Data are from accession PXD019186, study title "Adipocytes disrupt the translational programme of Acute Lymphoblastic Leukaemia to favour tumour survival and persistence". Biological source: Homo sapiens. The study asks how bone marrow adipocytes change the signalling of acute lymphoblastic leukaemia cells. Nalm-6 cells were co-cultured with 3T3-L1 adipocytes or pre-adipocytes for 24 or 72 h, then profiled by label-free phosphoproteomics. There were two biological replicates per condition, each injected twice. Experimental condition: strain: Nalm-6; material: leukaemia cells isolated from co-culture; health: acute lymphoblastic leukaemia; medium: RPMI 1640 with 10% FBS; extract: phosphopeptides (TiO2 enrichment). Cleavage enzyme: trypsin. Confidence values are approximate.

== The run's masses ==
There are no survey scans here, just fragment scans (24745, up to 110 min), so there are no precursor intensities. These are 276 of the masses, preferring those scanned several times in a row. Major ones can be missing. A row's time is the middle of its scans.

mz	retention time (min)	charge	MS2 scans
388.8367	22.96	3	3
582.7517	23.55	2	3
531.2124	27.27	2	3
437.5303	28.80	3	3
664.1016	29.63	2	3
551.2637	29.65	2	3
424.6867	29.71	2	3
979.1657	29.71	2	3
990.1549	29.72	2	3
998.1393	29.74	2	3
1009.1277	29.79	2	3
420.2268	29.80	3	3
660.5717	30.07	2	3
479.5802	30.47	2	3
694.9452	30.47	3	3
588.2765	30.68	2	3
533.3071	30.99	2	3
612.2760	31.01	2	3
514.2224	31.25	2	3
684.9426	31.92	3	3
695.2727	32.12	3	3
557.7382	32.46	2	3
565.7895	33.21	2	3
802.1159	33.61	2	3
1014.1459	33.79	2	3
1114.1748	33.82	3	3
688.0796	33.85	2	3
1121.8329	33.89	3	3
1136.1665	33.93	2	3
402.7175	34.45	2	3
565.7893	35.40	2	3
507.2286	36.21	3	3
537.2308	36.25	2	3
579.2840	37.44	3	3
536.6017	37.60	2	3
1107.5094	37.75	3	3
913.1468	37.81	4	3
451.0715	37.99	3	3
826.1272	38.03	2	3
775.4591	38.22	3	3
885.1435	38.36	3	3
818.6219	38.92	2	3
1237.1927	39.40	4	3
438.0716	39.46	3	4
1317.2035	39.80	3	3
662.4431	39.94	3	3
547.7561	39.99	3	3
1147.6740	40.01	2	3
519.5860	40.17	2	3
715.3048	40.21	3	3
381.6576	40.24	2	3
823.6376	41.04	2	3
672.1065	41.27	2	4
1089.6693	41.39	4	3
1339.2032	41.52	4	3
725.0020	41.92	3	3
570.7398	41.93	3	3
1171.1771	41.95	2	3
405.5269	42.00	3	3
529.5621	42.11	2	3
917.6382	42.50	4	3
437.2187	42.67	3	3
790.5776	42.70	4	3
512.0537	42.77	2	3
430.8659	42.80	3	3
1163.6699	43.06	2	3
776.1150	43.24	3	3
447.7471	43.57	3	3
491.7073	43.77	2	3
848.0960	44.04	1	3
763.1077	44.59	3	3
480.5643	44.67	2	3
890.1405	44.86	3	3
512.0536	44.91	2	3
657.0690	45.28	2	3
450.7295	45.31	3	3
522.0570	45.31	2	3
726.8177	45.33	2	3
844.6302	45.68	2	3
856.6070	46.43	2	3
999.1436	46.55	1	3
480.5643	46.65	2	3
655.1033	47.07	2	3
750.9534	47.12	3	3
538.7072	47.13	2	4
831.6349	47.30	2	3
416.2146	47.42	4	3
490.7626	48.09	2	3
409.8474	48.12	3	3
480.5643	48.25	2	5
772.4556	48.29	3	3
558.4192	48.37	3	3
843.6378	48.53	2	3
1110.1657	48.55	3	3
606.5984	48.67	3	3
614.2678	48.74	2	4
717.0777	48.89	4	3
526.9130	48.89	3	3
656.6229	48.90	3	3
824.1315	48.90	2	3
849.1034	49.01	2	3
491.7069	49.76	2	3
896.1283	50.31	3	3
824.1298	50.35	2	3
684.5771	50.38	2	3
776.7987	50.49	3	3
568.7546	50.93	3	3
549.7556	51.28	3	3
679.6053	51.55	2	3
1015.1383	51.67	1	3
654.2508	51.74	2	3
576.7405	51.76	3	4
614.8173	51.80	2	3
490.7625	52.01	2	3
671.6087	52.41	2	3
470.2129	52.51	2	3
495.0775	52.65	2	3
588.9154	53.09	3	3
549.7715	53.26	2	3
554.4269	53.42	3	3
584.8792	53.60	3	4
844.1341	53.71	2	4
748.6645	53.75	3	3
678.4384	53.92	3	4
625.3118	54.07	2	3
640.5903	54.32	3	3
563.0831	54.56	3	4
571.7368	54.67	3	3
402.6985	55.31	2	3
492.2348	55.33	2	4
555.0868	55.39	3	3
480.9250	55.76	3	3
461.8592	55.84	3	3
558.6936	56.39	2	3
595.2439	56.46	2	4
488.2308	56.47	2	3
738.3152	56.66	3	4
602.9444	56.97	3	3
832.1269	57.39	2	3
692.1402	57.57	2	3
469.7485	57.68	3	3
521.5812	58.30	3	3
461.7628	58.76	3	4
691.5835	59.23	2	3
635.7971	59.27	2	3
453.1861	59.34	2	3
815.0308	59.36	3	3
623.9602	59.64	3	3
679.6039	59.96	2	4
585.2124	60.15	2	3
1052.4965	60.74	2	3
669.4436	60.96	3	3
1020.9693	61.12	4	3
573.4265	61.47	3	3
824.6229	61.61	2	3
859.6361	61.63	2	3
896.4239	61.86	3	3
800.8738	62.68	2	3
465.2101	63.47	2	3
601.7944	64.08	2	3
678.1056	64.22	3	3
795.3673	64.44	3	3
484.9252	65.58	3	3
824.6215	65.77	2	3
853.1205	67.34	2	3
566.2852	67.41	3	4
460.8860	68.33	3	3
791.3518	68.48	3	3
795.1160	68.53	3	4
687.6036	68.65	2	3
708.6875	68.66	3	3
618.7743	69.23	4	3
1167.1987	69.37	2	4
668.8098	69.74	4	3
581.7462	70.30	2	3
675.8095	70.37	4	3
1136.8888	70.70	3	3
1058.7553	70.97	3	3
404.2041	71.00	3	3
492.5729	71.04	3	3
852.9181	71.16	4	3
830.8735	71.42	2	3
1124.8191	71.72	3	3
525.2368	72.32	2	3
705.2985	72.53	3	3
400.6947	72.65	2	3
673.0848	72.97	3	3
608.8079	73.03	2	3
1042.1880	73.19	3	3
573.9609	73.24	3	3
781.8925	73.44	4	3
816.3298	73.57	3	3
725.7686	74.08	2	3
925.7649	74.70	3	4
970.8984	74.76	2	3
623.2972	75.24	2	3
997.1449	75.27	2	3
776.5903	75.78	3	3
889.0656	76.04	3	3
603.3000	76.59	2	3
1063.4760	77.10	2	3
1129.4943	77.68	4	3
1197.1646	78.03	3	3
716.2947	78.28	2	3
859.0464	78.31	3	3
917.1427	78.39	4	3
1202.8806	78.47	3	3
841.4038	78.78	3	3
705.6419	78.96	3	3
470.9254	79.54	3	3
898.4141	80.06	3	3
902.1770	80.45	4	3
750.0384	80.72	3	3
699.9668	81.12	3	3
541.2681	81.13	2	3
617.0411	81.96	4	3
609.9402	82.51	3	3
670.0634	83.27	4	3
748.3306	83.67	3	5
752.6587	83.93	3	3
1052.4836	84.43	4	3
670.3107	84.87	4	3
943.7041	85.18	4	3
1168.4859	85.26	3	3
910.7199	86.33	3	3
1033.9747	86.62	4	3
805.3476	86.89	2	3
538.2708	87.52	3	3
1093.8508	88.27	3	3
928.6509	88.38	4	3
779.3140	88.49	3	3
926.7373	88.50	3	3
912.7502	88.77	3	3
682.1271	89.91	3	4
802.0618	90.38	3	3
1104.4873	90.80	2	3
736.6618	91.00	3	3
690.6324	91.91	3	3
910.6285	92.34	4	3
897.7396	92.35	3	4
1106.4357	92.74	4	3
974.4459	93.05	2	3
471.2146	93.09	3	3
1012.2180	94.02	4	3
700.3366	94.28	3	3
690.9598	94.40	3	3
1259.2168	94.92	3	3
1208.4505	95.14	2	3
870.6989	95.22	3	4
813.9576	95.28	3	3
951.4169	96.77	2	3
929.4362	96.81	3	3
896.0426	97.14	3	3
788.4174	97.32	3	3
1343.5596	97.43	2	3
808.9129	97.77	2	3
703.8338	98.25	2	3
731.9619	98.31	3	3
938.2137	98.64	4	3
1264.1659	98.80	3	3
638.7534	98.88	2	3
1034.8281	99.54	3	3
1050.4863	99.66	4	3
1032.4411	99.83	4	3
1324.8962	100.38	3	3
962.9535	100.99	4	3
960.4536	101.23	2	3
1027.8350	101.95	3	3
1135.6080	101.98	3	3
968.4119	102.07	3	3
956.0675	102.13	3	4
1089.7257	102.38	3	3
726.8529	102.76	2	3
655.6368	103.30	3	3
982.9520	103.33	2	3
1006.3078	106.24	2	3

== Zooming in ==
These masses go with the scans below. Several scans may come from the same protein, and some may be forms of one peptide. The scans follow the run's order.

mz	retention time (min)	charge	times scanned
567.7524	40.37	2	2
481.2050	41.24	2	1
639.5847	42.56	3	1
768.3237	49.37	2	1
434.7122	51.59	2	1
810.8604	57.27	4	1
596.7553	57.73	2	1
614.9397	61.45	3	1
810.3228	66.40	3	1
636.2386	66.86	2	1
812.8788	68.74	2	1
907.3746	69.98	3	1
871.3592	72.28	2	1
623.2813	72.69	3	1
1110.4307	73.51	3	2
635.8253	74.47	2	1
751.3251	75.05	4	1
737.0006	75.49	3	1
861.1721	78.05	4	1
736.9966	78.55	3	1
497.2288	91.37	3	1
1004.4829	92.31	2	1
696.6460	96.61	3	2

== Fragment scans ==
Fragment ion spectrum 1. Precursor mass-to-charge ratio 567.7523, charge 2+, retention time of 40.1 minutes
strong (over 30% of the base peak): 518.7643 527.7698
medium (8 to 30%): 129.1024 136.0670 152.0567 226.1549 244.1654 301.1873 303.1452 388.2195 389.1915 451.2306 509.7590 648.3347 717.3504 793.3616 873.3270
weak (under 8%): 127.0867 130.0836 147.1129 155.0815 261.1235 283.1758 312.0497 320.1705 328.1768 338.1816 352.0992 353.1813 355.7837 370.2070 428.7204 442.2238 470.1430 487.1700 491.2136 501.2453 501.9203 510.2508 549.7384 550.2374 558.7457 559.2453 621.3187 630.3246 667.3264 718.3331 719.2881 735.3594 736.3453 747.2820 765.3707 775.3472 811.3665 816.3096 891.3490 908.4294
Proposed peptide: YRS[Phospho]PYSGPK (confident)
Protein: RNA-binding protein 39 (RBM39, Q14498)
Marked peaks: parent-98^2+ (518.7643) | y6 (648.3347) | y2 (244.1654) | b7-98 (793.3616) | b3-98 (389.1915) | y3 (301.1873) | y4 (388.2195) | y1-18 (129.1024) | b2-17 (303.1452) | b7-18 (873.3270) | y2-18 (226.1549) | y7-98 (717.3504) | b2 (320.1705) | b3 (487.1700) | y1 (147.1129) | a5 (719.2881) | b6-18 (816.3096) | b3-17 (470.1430) | b5 (747.2820) | internal-GP (155.0815) | parent-18^2+ (558.7457) | b6-98 (736.3453) | y6-18 (630.3246) | internal-GP-28 (127.0867) | y4-18 (370.2070) | internal-PY (261.1235) | y3-18 (283.1758)

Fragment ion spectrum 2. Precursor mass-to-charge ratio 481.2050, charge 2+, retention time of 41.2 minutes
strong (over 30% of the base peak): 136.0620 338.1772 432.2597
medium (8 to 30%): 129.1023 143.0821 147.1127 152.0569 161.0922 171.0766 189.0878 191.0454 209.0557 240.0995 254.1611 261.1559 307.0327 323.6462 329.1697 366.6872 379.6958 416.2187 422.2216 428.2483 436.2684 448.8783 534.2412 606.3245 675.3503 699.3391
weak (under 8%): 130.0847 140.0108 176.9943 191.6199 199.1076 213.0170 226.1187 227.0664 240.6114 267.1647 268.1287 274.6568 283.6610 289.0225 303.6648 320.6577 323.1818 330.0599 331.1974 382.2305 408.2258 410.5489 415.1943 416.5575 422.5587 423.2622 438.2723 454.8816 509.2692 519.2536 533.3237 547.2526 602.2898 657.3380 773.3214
Proposed peptide: STS[Phospho]PTFNK (confident)
Protein: Fanconi anemia group J protein (BRIP1, Q9BX63)
Marked peaks: y6-98^2+ (338.1772) | y5 (606.3245) | y1-18 (129.1023) | y6-98 (675.3503) | b2 (189.0878) | a2 (161.0922) | y1 (147.1127) | b2-18 (171.0766) | y2 (261.1559) | y1-17 (130.0847) | y4 (509.2692) | y3 (408.2258) | y6 (773.3214) | y5^2+ (303.6648)

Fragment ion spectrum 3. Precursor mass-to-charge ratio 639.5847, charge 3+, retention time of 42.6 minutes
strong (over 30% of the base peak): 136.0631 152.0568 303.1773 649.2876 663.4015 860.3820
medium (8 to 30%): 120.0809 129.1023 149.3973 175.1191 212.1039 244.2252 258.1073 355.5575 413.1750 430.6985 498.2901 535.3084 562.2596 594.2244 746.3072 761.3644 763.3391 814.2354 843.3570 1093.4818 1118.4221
Proposed peptide: STSHTS[Phospho]DFNPNSGSDQR (unlikely) or STSHT[Phospho]SDFNPNSGSDQR (unlikely) or STS[Phospho]HTSDFNPNSGSDQR (unlikely) or S[Phospho]TSHTSDFNPNSGSDQR (unlikely)
Localization is not certain.
Protein: Ataxin-2 (ATXN2, Q99700), if the peptide is right
Marked peaks for the leading candidate: y2 (303.1773) | y6 (649.2876) | y8 (860.3820) | F immonium (120.0809) | y8^2+ (430.6985) | y5 (562.2596) | internal-NP (212.1039) | y7 (763.3391) | y7-17 (746.3072) | y8-17 (843.3570) | b4 (413.1750) | y1 (175.1191) | b3-18 (258.1073)

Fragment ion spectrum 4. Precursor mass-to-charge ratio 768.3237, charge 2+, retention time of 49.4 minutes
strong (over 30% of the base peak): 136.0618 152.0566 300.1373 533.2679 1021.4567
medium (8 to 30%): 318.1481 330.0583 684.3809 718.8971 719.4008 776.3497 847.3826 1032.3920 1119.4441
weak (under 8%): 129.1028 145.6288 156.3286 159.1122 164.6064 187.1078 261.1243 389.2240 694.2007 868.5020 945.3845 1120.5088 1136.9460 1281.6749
Proposed peptide: VSMVSSASSS[Phospho]PSSSR (possible) or VSMVSSAS[Phospho]SSPSSSR (unlikely) or VSMVSSASS[Phospho]SPSSSR (unlikely)
Localization is not certain.
Protein: DNA-binding protein SATB2 (SATB2, Q9UPW6)
Marked peaks for the leading candidate: y11-98 (1021.4567) | y5 (533.2679) | b3-18 (300.1373) | y8-98 (776.3497) | y11 (1119.4441) | b3 (318.1481) | y10 (1032.3920) | y9-98 (847.3826) | b2 (187.1078) | y12-98 (1120.5088) | y9 (945.3845) | a2 (159.1122)

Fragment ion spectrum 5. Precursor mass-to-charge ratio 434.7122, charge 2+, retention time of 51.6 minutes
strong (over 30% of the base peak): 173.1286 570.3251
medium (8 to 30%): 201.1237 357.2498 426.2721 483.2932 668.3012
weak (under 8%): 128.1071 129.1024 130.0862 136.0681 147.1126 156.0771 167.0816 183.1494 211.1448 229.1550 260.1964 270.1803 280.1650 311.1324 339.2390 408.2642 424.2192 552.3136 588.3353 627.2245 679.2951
Proposed peptide: SLSGS[Phospho]PLK (probable)
Protein: Tyrosine-protein kinase BAZ1B (BAZ1B, Q9UIG0)
Marked peaks: a2 (173.1286) | y6-98 (570.3251) | y3 (357.2498) | y6 (668.3012) | b2 (201.1237) | y5-98 (483.2932) | y4-98 (426.2721) | y1-18 (129.1024) | y1 (147.1126) | internal-PL-28 (183.1494) | y1-17 (130.0862) | internal-PL (211.1448) | y3-18 (339.2390) | y2 (260.1964)

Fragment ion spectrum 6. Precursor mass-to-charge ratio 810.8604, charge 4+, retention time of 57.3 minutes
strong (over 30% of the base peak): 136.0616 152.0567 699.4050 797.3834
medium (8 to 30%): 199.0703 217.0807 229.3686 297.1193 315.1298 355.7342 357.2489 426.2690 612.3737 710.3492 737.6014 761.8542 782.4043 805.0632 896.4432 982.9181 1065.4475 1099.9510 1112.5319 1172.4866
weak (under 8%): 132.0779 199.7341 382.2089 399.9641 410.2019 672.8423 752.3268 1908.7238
Proposed peptide: EANLQQNEEKNHSDSSTSESEVSSVS[Phospho]PLK (probable) or EANLQQNEEKNHSDSSTSESEVSS[Phospho]VSPLK (unlikely)
Localization is not certain.
Protein: Serine/threonine-protein phosphatase 4 regulatory subunit 2 (PPP4R2, Q9NY27)
Marked peaks for the leading candidate: y7-98 (699.4050) | y7 (797.3834) | y8 (896.4432) | y3 (357.2489) | y6-98 (612.3737) | b3-18 (297.1193) | internal-SE (217.0807) | b3 (315.1298) | y4-98 (426.2690) | b20-17^2+ (1099.9510) | b13^2+ (761.8542) | internal-SE-18 (199.0703) | y10 (1112.5319) | y6 (710.3492) | b4-18 (410.2019)

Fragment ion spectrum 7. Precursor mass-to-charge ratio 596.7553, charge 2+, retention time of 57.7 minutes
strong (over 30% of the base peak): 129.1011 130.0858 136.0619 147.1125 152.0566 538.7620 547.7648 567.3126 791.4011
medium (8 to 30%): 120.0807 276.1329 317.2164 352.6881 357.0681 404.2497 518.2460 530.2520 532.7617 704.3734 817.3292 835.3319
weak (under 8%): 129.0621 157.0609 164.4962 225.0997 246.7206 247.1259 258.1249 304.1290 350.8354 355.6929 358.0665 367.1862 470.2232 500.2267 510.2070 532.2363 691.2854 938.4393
Proposed peptide: S[Phospho]SFSHYSGLK (possible) or SS[Phospho]FSHYSGLK (possible)
Localization is not certain.
Protein: SERPINE1 mRNA-binding protein 1 (SERBP1, Q8NC51)
Marked peaks for the leading candidate: y7 (791.4011) | parent-98^2+ (547.7648) | y1-18 (129.1011) | y1 (147.1125) | y1-17 (130.0858) | y5 (567.3126) | y6 (704.3734) | y4 (404.2497) | F immonium (120.0807) | b8-98 (835.3319) | y6^2+ (352.6881) | y3 (317.2164) | b3-98 (304.1290) | b6-98 (691.2854) | b2-98 (157.0609) | internal-SH (225.0997)

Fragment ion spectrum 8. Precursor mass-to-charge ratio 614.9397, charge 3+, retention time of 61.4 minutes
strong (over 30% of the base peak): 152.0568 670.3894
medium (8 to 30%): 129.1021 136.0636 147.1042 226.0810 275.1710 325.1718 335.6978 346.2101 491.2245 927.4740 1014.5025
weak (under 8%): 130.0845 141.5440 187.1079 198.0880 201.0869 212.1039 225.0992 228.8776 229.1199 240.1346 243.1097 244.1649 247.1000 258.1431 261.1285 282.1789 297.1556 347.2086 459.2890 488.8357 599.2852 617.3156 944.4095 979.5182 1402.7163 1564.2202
Proposed peptide: QNVSTSNSGS[Phospho]MPNLAQK (likely) or QNVSTSNS[Phospho]GSMPNLAQK (unlikely) or QNVS[Phospho]TSNSGSMPNLAQK (unlikely)
Localization is not certain.
Protein: FERM domain-containing protein 4B (FRMD4B, Q9Y2L6)
Marked peaks for the leading candidate: y6 (670.3894) | y6^2+ (335.6978) | y1-18 (129.1021) | y9-98 (927.4740) | y3 (346.2101) | y10-98 (1014.5025) | b2-17 (226.0810) | y2 (275.1710) | internal-PN (212.1039) | y2-17 (258.1431) | internal-VS (187.1079) | b2-18 (225.0992) | b2 (243.1097) | b10-98 (944.4095) | y4 (459.2890) | y1-17 (130.0845) | b6-18 (599.2852)

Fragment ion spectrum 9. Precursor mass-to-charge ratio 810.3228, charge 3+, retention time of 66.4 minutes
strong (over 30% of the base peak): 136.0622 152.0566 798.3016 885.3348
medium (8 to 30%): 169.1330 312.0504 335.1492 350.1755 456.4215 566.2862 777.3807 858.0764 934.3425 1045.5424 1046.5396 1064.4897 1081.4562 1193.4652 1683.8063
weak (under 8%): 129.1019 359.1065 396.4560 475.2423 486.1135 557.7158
Proposed peptide: DLLHSEGS[Phospho]ENEGPVSSSSSDC[Carbamidomethyl]R (possible) or DLLHS[Phospho]EGSENEGPVSSSSSDC[Carbamidomethyl]R (unlikely)
Localization is not certain.
Protein: Serine/threonine-protein phosphatase 4 regulatory subunit 2 (PPP4R2, Q9NY27), if the peptide is right
Marked peaks for the leading candidate: y8 (885.3348) | y7 (798.3016) | y2 (335.1492) | y10 (1081.4562) | b5 (566.2862)

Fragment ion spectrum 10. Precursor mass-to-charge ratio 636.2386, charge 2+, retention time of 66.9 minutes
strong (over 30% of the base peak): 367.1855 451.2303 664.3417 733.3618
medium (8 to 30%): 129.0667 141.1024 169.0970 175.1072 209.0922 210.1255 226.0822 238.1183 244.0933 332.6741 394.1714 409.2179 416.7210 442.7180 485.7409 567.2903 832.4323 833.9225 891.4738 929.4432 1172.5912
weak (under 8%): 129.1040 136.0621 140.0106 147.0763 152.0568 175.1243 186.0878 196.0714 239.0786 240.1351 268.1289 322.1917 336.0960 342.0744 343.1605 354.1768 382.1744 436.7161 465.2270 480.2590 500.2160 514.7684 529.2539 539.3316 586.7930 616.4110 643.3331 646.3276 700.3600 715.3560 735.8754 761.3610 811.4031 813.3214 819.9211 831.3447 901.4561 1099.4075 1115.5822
Proposed peptide: SS[Phospho]SVS[Phospho]PSASFR (possible) or S[Phospho]SSVS[Phospho]PSASFR (unlikely) or SSS[Phospho]VS[Phospho]PSASFR (unlikely)
Localization is not certain.
Protein: Transducin-like enhancer protein 4 (TLE4, Q04727)
Marked peaks for the leading candidate: y6 (664.3417) | y7-98 (733.3618) | y7-98^2+ (367.1855) | y8-98 (832.4323) | y5 (567.2903) | b3-98 (244.0933) | y6^2+ (332.6741) | y3 (409.2179) | y8-98^2+ (416.7210) | y4 (480.2590) | y7 (831.3447) | b4-98 (343.1605) | y6-18 (646.3276) | y9-18^2+ (500.2160) | y7-18 (813.3214) | b3 (342.0744) | y2 (322.1917)

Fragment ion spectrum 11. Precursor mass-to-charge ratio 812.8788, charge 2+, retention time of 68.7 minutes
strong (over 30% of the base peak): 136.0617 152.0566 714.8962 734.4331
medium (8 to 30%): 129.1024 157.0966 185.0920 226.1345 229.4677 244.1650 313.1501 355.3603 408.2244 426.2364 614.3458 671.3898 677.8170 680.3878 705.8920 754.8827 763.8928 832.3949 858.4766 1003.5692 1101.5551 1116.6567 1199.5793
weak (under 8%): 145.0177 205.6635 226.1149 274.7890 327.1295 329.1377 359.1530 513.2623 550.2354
Proposed peptide: SPQLSLS[Phospho]PRPAS[Phospho]PK (probable)
Protein: Protein Wiz (WIZ, O95785)
Marked peaks: y7-98 (734.4331) | parent-98^2+ (763.8928) | y2 (244.1650) | b3 (313.1501) | b4 (426.2364) | y10-98 (1101.5551) | y7 (832.3949) | b4-18 (408.2244) | y1-18 (129.1024) | a2 (157.0966) | b2 (185.0920) | b5 (513.2623)

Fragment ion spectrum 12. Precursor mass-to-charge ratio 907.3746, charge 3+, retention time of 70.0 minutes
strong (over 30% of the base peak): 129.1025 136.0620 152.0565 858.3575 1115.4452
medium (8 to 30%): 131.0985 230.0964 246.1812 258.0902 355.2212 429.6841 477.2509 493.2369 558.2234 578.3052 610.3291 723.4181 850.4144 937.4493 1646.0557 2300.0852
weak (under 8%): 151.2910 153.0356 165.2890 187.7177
Proposed peptide: RNEPIIIS[Phospho]DDDEQPC[Carbamidomethyl]PGSDTSSAH (possible)
Protein: E3 ubiquitin-protein ligase SHPRH (SHPRH, Q149N8), if the peptide is right
Marked peaks: y9 (858.3575) | y11 (1115.4452) | b6 (723.4181) | y11^2+ (558.2234) | b5 (610.3291) | y9^2+ (429.6841)

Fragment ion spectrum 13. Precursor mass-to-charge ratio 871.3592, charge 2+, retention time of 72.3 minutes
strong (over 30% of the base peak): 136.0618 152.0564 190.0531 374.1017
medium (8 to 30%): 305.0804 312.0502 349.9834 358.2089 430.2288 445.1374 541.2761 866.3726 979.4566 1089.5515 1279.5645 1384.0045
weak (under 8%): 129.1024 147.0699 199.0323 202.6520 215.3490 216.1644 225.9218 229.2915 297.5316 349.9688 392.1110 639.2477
Proposed peptide: [Acetyl]-M[Oxidation]DSAGQDINLNS[Phospho]PNK (confident)
Protein: Isoform 2 of Tumor protein D54 (TPD52L2, O43399-2) (or a close relative)
Marked peaks: b1 (190.0531) | b3-18 (374.1017) | y5-98 (541.2761) | b4-18 (445.1374) | y11 (1279.5645) | y8 (979.4566) | b2 (305.0804) | y3 (358.2089) | y7 (866.3726) | y5 (639.2477) | y1-18 (129.1024) | b3 (392.1110)

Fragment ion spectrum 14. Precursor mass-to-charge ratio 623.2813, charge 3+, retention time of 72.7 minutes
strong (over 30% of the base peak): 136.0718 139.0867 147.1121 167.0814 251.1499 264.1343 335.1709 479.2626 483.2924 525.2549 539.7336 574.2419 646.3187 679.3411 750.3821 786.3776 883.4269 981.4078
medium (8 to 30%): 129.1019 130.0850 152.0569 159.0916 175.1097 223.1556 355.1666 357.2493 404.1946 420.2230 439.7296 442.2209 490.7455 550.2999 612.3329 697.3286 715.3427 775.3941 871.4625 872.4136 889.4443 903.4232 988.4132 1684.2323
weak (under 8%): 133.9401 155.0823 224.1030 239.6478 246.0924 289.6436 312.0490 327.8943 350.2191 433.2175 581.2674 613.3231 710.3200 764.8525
Proposed peptide: HIVEAEAMNYEGS[Phospho]PIK (confident)
Protein: Nucleophosmin (NPM1, P06748)
Marked peaks: b6 (679.3411) | b7 (750.3821) | y5-98 (483.2924) | y1 (147.1121) | b2 (251.1499) | b4 (479.2626) | b5 (550.2999) | y1-18 (129.1019) | y7-98 (775.3941) | y8-98 (889.4443) | a2 (223.1556) | y6-98 (612.3329) | y3 (357.2493) | y1-17 (130.0850) | y6 (710.3200) | y5 (581.2674) | b3 (350.2191)

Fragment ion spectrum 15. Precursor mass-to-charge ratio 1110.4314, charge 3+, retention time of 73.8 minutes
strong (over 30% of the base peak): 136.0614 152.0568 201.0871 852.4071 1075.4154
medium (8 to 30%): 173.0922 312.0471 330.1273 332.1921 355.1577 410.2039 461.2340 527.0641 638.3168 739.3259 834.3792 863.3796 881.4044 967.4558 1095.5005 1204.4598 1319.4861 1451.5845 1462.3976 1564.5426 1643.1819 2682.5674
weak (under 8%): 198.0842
Proposed peptide: AEEPPSQLDQDTQVQDMDEGS[Phospho]DDEEEGQK (probable)
Protein: Splicing factor 3A subunit 1 (SF3A1, Q15459)
Marked peaks: y10-98 (1075.4154) | b8 (852.4071) | b2 (201.0871) | b7 (739.3259) | y4 (461.2340) | y26-98^2+ (1451.5845) | y3 (332.1921) | b10 (1095.5005) | a2 (173.0922) | y11-98 (1204.4598) | internal-PPSQLD (638.3168) | y12-98 (1319.4861) | b3 (330.1273) | internal-PPSQ (410.2039)

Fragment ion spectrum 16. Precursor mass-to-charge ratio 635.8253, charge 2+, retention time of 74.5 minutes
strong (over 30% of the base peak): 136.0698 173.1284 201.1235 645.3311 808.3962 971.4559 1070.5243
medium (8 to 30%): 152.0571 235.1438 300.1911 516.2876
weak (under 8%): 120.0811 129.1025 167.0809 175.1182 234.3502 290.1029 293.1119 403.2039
Proposed peptide: SIVYYELNNR (confident)
Protein: Mothers against decapentaplegic homolog 5 (SMAD5, Q99717) (or a close relative)
Marked peaks: y7 (971.4559) | a2 (173.1284) | b2 (201.1235) | y6 (808.3962) | y8 (1070.5243) | y5 (645.3311) | y4 (516.2876) | b3 (300.1911) | y1 (175.1182) | y3 (403.2039) | internal-YE (293.1119)

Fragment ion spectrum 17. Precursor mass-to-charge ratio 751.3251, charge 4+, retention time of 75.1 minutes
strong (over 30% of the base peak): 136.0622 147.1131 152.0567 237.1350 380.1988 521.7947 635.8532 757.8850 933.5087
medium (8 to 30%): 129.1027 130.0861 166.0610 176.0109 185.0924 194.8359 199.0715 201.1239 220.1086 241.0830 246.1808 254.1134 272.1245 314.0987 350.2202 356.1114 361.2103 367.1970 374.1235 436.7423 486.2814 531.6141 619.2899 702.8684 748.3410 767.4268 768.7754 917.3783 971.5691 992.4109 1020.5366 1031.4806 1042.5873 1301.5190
Proposed peptide: VHISGQHLVAVEEDAES[Phospho]EDEEEEDVK (confident)
Protein: Nucleophosmin (NPM1, P06748)
Marked peaks: b2 (237.1350) | b7^2+ (380.1988) | b10^2+ (521.7947) | b14^2+ (757.8850) | y1 (147.1131) | b12^2+ (635.8532) | b8^2+ (436.7423) | y8 (992.4109) | b3 (350.2202) | b9^2+ (486.2814) | y2 (246.1808) | y6 (748.3410) | b10 (1042.5873) | y3 (361.2103) | y1-17 (130.0861) | internal-EED (374.1235) | y5 (619.2899) | internal-EED-18 (356.1114) | internal-IS (201.1239) | y1-18 (129.1027)

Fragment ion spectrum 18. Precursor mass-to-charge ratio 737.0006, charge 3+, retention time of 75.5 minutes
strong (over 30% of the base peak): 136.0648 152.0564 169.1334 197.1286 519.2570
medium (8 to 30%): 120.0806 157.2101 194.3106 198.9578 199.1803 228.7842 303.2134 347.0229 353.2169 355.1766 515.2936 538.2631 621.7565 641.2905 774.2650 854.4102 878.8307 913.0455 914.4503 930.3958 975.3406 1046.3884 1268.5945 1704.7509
Proposed peptide: AASSPSNPAALPVASDSS[Phospho]PMGSK (possible) or AASSPSNPAALPVASDS[Phospho]SPMGSK (unlikely) or AASSPSNPAALPVAS[Phospho]DSSPMGSK (unlikely)
Localization is not certain.
Protein: Retinoic acid-induced protein 1 (RAI1, Q7Z5J4), if the peptide is right
Marked peaks for the leading candidate: y5 (519.2570) | y10 (1046.3884) | y9 (975.3406) | internal-PSNPAA (538.2631) | internal-PAAL (353.2169) | b10 (854.4102) | y12^2+ (621.7565)

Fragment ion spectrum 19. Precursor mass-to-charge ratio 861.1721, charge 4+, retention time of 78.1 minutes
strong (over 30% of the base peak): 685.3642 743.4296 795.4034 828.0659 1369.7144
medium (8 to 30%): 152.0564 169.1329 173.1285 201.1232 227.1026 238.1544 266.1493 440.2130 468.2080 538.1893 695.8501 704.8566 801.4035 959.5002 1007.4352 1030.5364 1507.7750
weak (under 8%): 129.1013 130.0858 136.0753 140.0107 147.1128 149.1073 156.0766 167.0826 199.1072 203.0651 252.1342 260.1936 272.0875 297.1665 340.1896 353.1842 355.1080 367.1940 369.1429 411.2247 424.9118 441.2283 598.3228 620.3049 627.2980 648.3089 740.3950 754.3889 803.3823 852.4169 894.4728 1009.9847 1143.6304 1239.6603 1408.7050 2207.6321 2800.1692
Proposed peptide: SDS[Phospho]PVPTAPTSGGPKPSTASAVPELATDPELEKK (likely) or S[Phospho]DSPVPTAPTSGGPKPSTASAVPELATDPELEKK (unlikely)
Localization is not certain.
Protein: N(6)-adenosine-methyltransferase catalytic subunit METTL3 (METTL3, Q86U44), if the peptide is right
Marked peaks for the leading candidate: y12 (1369.7144) | y6 (743.4296) | y12^2+ (685.3642) | y9 (1030.5364) | b5-98 (468.2080) | y8 (959.5002) | internal-PELATD (627.2980) | b3-98 (272.0875) | y10 (1143.6304) | b4-98 (369.1429) | internal-PELA (411.2247) | y1-18 (129.1013) | y1 (147.1128) | internal-PTAP (367.1940) | y1-17 (130.0858) | b2 (203.0651)

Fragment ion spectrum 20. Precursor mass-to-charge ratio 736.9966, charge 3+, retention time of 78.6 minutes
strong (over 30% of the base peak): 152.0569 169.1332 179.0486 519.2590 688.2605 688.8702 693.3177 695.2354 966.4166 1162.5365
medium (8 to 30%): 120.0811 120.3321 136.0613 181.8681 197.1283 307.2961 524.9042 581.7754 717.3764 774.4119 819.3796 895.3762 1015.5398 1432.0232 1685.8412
Proposed peptide: AASS[Phospho]PSNPAALPVASDSSPMGSK (possible) or AASSPS[Phospho]NPAALPVASDSSPMGSK (unlikely) or AAS[Phospho]SPSNPAALPVASDSSPMGSK (unlikely)
Localization is not certain.
Protein: Retinoic acid-induced protein 1 (RAI1, Q7Z5J4)
Marked peaks for the leading candidate: y10 (966.4166) | y12 (1162.5365) | y5 (519.2590) | b7 (695.2354) | y7 (693.3177) | y12^2+ (581.7754) | y9 (895.3762)

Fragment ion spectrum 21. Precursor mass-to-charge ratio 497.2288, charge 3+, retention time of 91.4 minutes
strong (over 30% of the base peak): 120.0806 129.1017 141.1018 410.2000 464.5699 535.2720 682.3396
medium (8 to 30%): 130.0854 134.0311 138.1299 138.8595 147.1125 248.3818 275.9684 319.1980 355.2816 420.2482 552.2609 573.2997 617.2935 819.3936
Proposed peptide: S[Phospho]VSGFLHFDTATK (likely) or SVS[Phospho]GFLHFDTATK (unlikely)
Localization is not certain.
Protein: Nuclear pore complex protein Nup205 (NUP205, Q92621)
Marked peaks for the leading candidate: F immonium (120.0806) | y6 (682.3396) | parent-98^3+ (464.5699) | y1-18 (129.1017) | y5 (535.2720) | y7^2+ (410.2000) | y1-17 (130.0854) | y7 (819.3936) | b6-98 (573.2997) | y1 (147.1125) | y4 (420.2482) | y3 (319.1980)

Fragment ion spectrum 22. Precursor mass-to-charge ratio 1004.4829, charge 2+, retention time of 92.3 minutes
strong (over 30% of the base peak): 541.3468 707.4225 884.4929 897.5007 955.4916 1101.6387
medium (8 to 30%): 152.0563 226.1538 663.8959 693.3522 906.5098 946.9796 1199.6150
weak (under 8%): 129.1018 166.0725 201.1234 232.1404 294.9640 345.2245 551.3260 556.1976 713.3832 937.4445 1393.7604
Proposed peptide: DLSTS[Phospho]PKPSPIPS[Phospho]PVLGR (possible) or DLS[Phospho]TSPKPSPIPS[Phospho]PVLGR (unlikely) or DLST[Phospho]SPKPSPIPS[Phospho]PVLGR (unlikely)
Localization is not certain.
Protein: EH domain-binding protein 1 (EHBP1, Q8NDI1)
Marked peaks for the leading candidate: parent-98^2+ (955.4916) | y11-98 (1101.6387) | y7-98 (707.4225) | y5 (541.3468) | internal-PK (226.1538) | y11 (1199.6150) | y13-98^2+ (663.8959) | y17^2+ (946.9796) | y11-98^2+ (551.3260) | y3 (345.2245) | a2 (201.1234) | y2 (232.1404)

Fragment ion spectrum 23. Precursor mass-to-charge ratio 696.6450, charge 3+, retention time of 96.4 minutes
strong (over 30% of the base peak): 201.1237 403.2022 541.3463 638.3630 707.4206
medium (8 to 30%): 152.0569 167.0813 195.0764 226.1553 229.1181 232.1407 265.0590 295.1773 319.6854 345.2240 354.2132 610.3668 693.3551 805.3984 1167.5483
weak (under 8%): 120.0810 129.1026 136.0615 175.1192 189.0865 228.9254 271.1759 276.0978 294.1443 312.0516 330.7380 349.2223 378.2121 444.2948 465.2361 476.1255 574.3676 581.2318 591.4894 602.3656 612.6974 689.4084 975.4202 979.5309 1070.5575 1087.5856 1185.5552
Proposed peptide: DLSTS[Phospho]PKPS[Phospho]PIPS[Phospho]PVLGR (unlikely) or DLS[Phospho]TS[Phospho]PKPSPIPS[Phospho]PVLGR (unlikely) or DLS[Phospho]TSPKPS[Phospho]PIPS[Phospho]PVLGR (unlikely) or DLST[Phospho]S[Phospho]PKPSPIPS[Phospho]PVLGR (unlikely)
Localization is not certain.
Protein: EH domain-binding protein 1 (EHBP1, Q8NDI1)
Marked peaks for the leading candidate: y7^2+ (403.2022) | y7-98 (707.4206) | y5 (541.3463) | a2 (201.1237) | internal-S[Phospho]P (265.0590) | y7-98^2+ (354.2132) | y3 (345.2240) | internal-PK (226.1553) | b2 (229.1181) | y7 (805.3984) | y6-98 (610.3668) | y2 (232.1407) | b11-98 (1185.5552) | b9-98 (975.4202) | y5^2+ (271.1759) | y4 (444.2948) | y1 (175.1192) | internal-ST (189.0865)

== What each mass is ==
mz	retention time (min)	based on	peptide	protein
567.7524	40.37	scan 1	YRS[Phospho]PYSGPK	RBM39
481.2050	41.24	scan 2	STS[Phospho]PTFNK	BRIP1
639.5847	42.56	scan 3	STSHTS[Phospho]DFNPNSGSDQR (only a guess)	ATXN2, if the peptide is right
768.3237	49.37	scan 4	VSMVSSASSS[Phospho]PSSSR (site uncertain)	SATB2
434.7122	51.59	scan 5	SLSGS[Phospho]PLK	BAZ1B
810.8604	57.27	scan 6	EANLQQNEEKNHSDSSTSESEVSSVS[Phospho]PLK (site uncertain)	PPP4R2
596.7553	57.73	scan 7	S[Phospho]SFSHYSGLK (site uncertain)	SERBP1
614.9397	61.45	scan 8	QNVSTSNSGS[Phospho]MPNLAQK (site uncertain)	FRMD4B
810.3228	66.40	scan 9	DLLHSEGS[Phospho]ENEGPVSSSSSDC[Carbamidomethyl]R (only a guess)	PPP4R2, if the peptide is right
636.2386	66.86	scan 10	SS[Phospho]SVS[Phospho]PSASFR (site uncertain)	TLE4
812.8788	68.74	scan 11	SPQLSLS[Phospho]PRPAS[Phospho]PK	WIZ
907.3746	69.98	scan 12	RNEPIIIS[Phospho]DDDEQPC[Carbamidomethyl]PGSDTSSAH (uncertain)	SHPRH, if the peptide is right
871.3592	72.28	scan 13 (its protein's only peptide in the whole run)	[Acetyl]-M[Oxidation]DSAGQDINLNS[Phospho]PNK	TPD52L2 (or a close relative) (rests on one peptide)
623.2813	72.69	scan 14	HIVEAEAMNYEGS[Phospho]PIK	NPM1
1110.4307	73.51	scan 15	AEEPPSQLDQDTQVQDMDEGS[Phospho]DDEEEGQK	SF3A1
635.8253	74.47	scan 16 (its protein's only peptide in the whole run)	SIVYYELNNR	SMAD5 (or a close relative) (rests on one peptide)
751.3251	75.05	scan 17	VHISGQHLVAVEEDAES[Phospho]EDEEEEDVK	NPM1
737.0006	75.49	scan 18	AASSPSNPAALPVASDSS[Phospho]PMGSK (only a guess)	RAI1, if the peptide is right
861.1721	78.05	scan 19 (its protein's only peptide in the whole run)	SDS[Phospho]PVPTAPTSGGPKPSTASAVPELATDPELEKK (uncertain)	METTL3, if the peptide is right (rests on one peptide)
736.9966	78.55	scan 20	AASS[Phospho]PSNPAALPVASDSSPMGSK (site uncertain)	RAI1
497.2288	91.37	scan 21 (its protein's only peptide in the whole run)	S[Phospho]VSGFLHFDTATK (site uncertain)	NUP205 (rests on one peptide)
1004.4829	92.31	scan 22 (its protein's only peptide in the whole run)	DLSTS[Phospho]PKPSPIPS[Phospho]PVLGR (site uncertain)	EHBP1 (rests on one peptide)
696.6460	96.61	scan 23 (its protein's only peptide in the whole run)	DLSTS[Phospho]PKPS[Phospho]PIPS[Phospho]PVLGR (site uncertain)	EHBP1 (rests on one peptide)

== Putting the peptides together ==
- Scans 14 and 17: 2 peptides of Nucleophosmin (NPM1, P06748). These scans cover residues 58-73 and 109-134 of its 294 residues.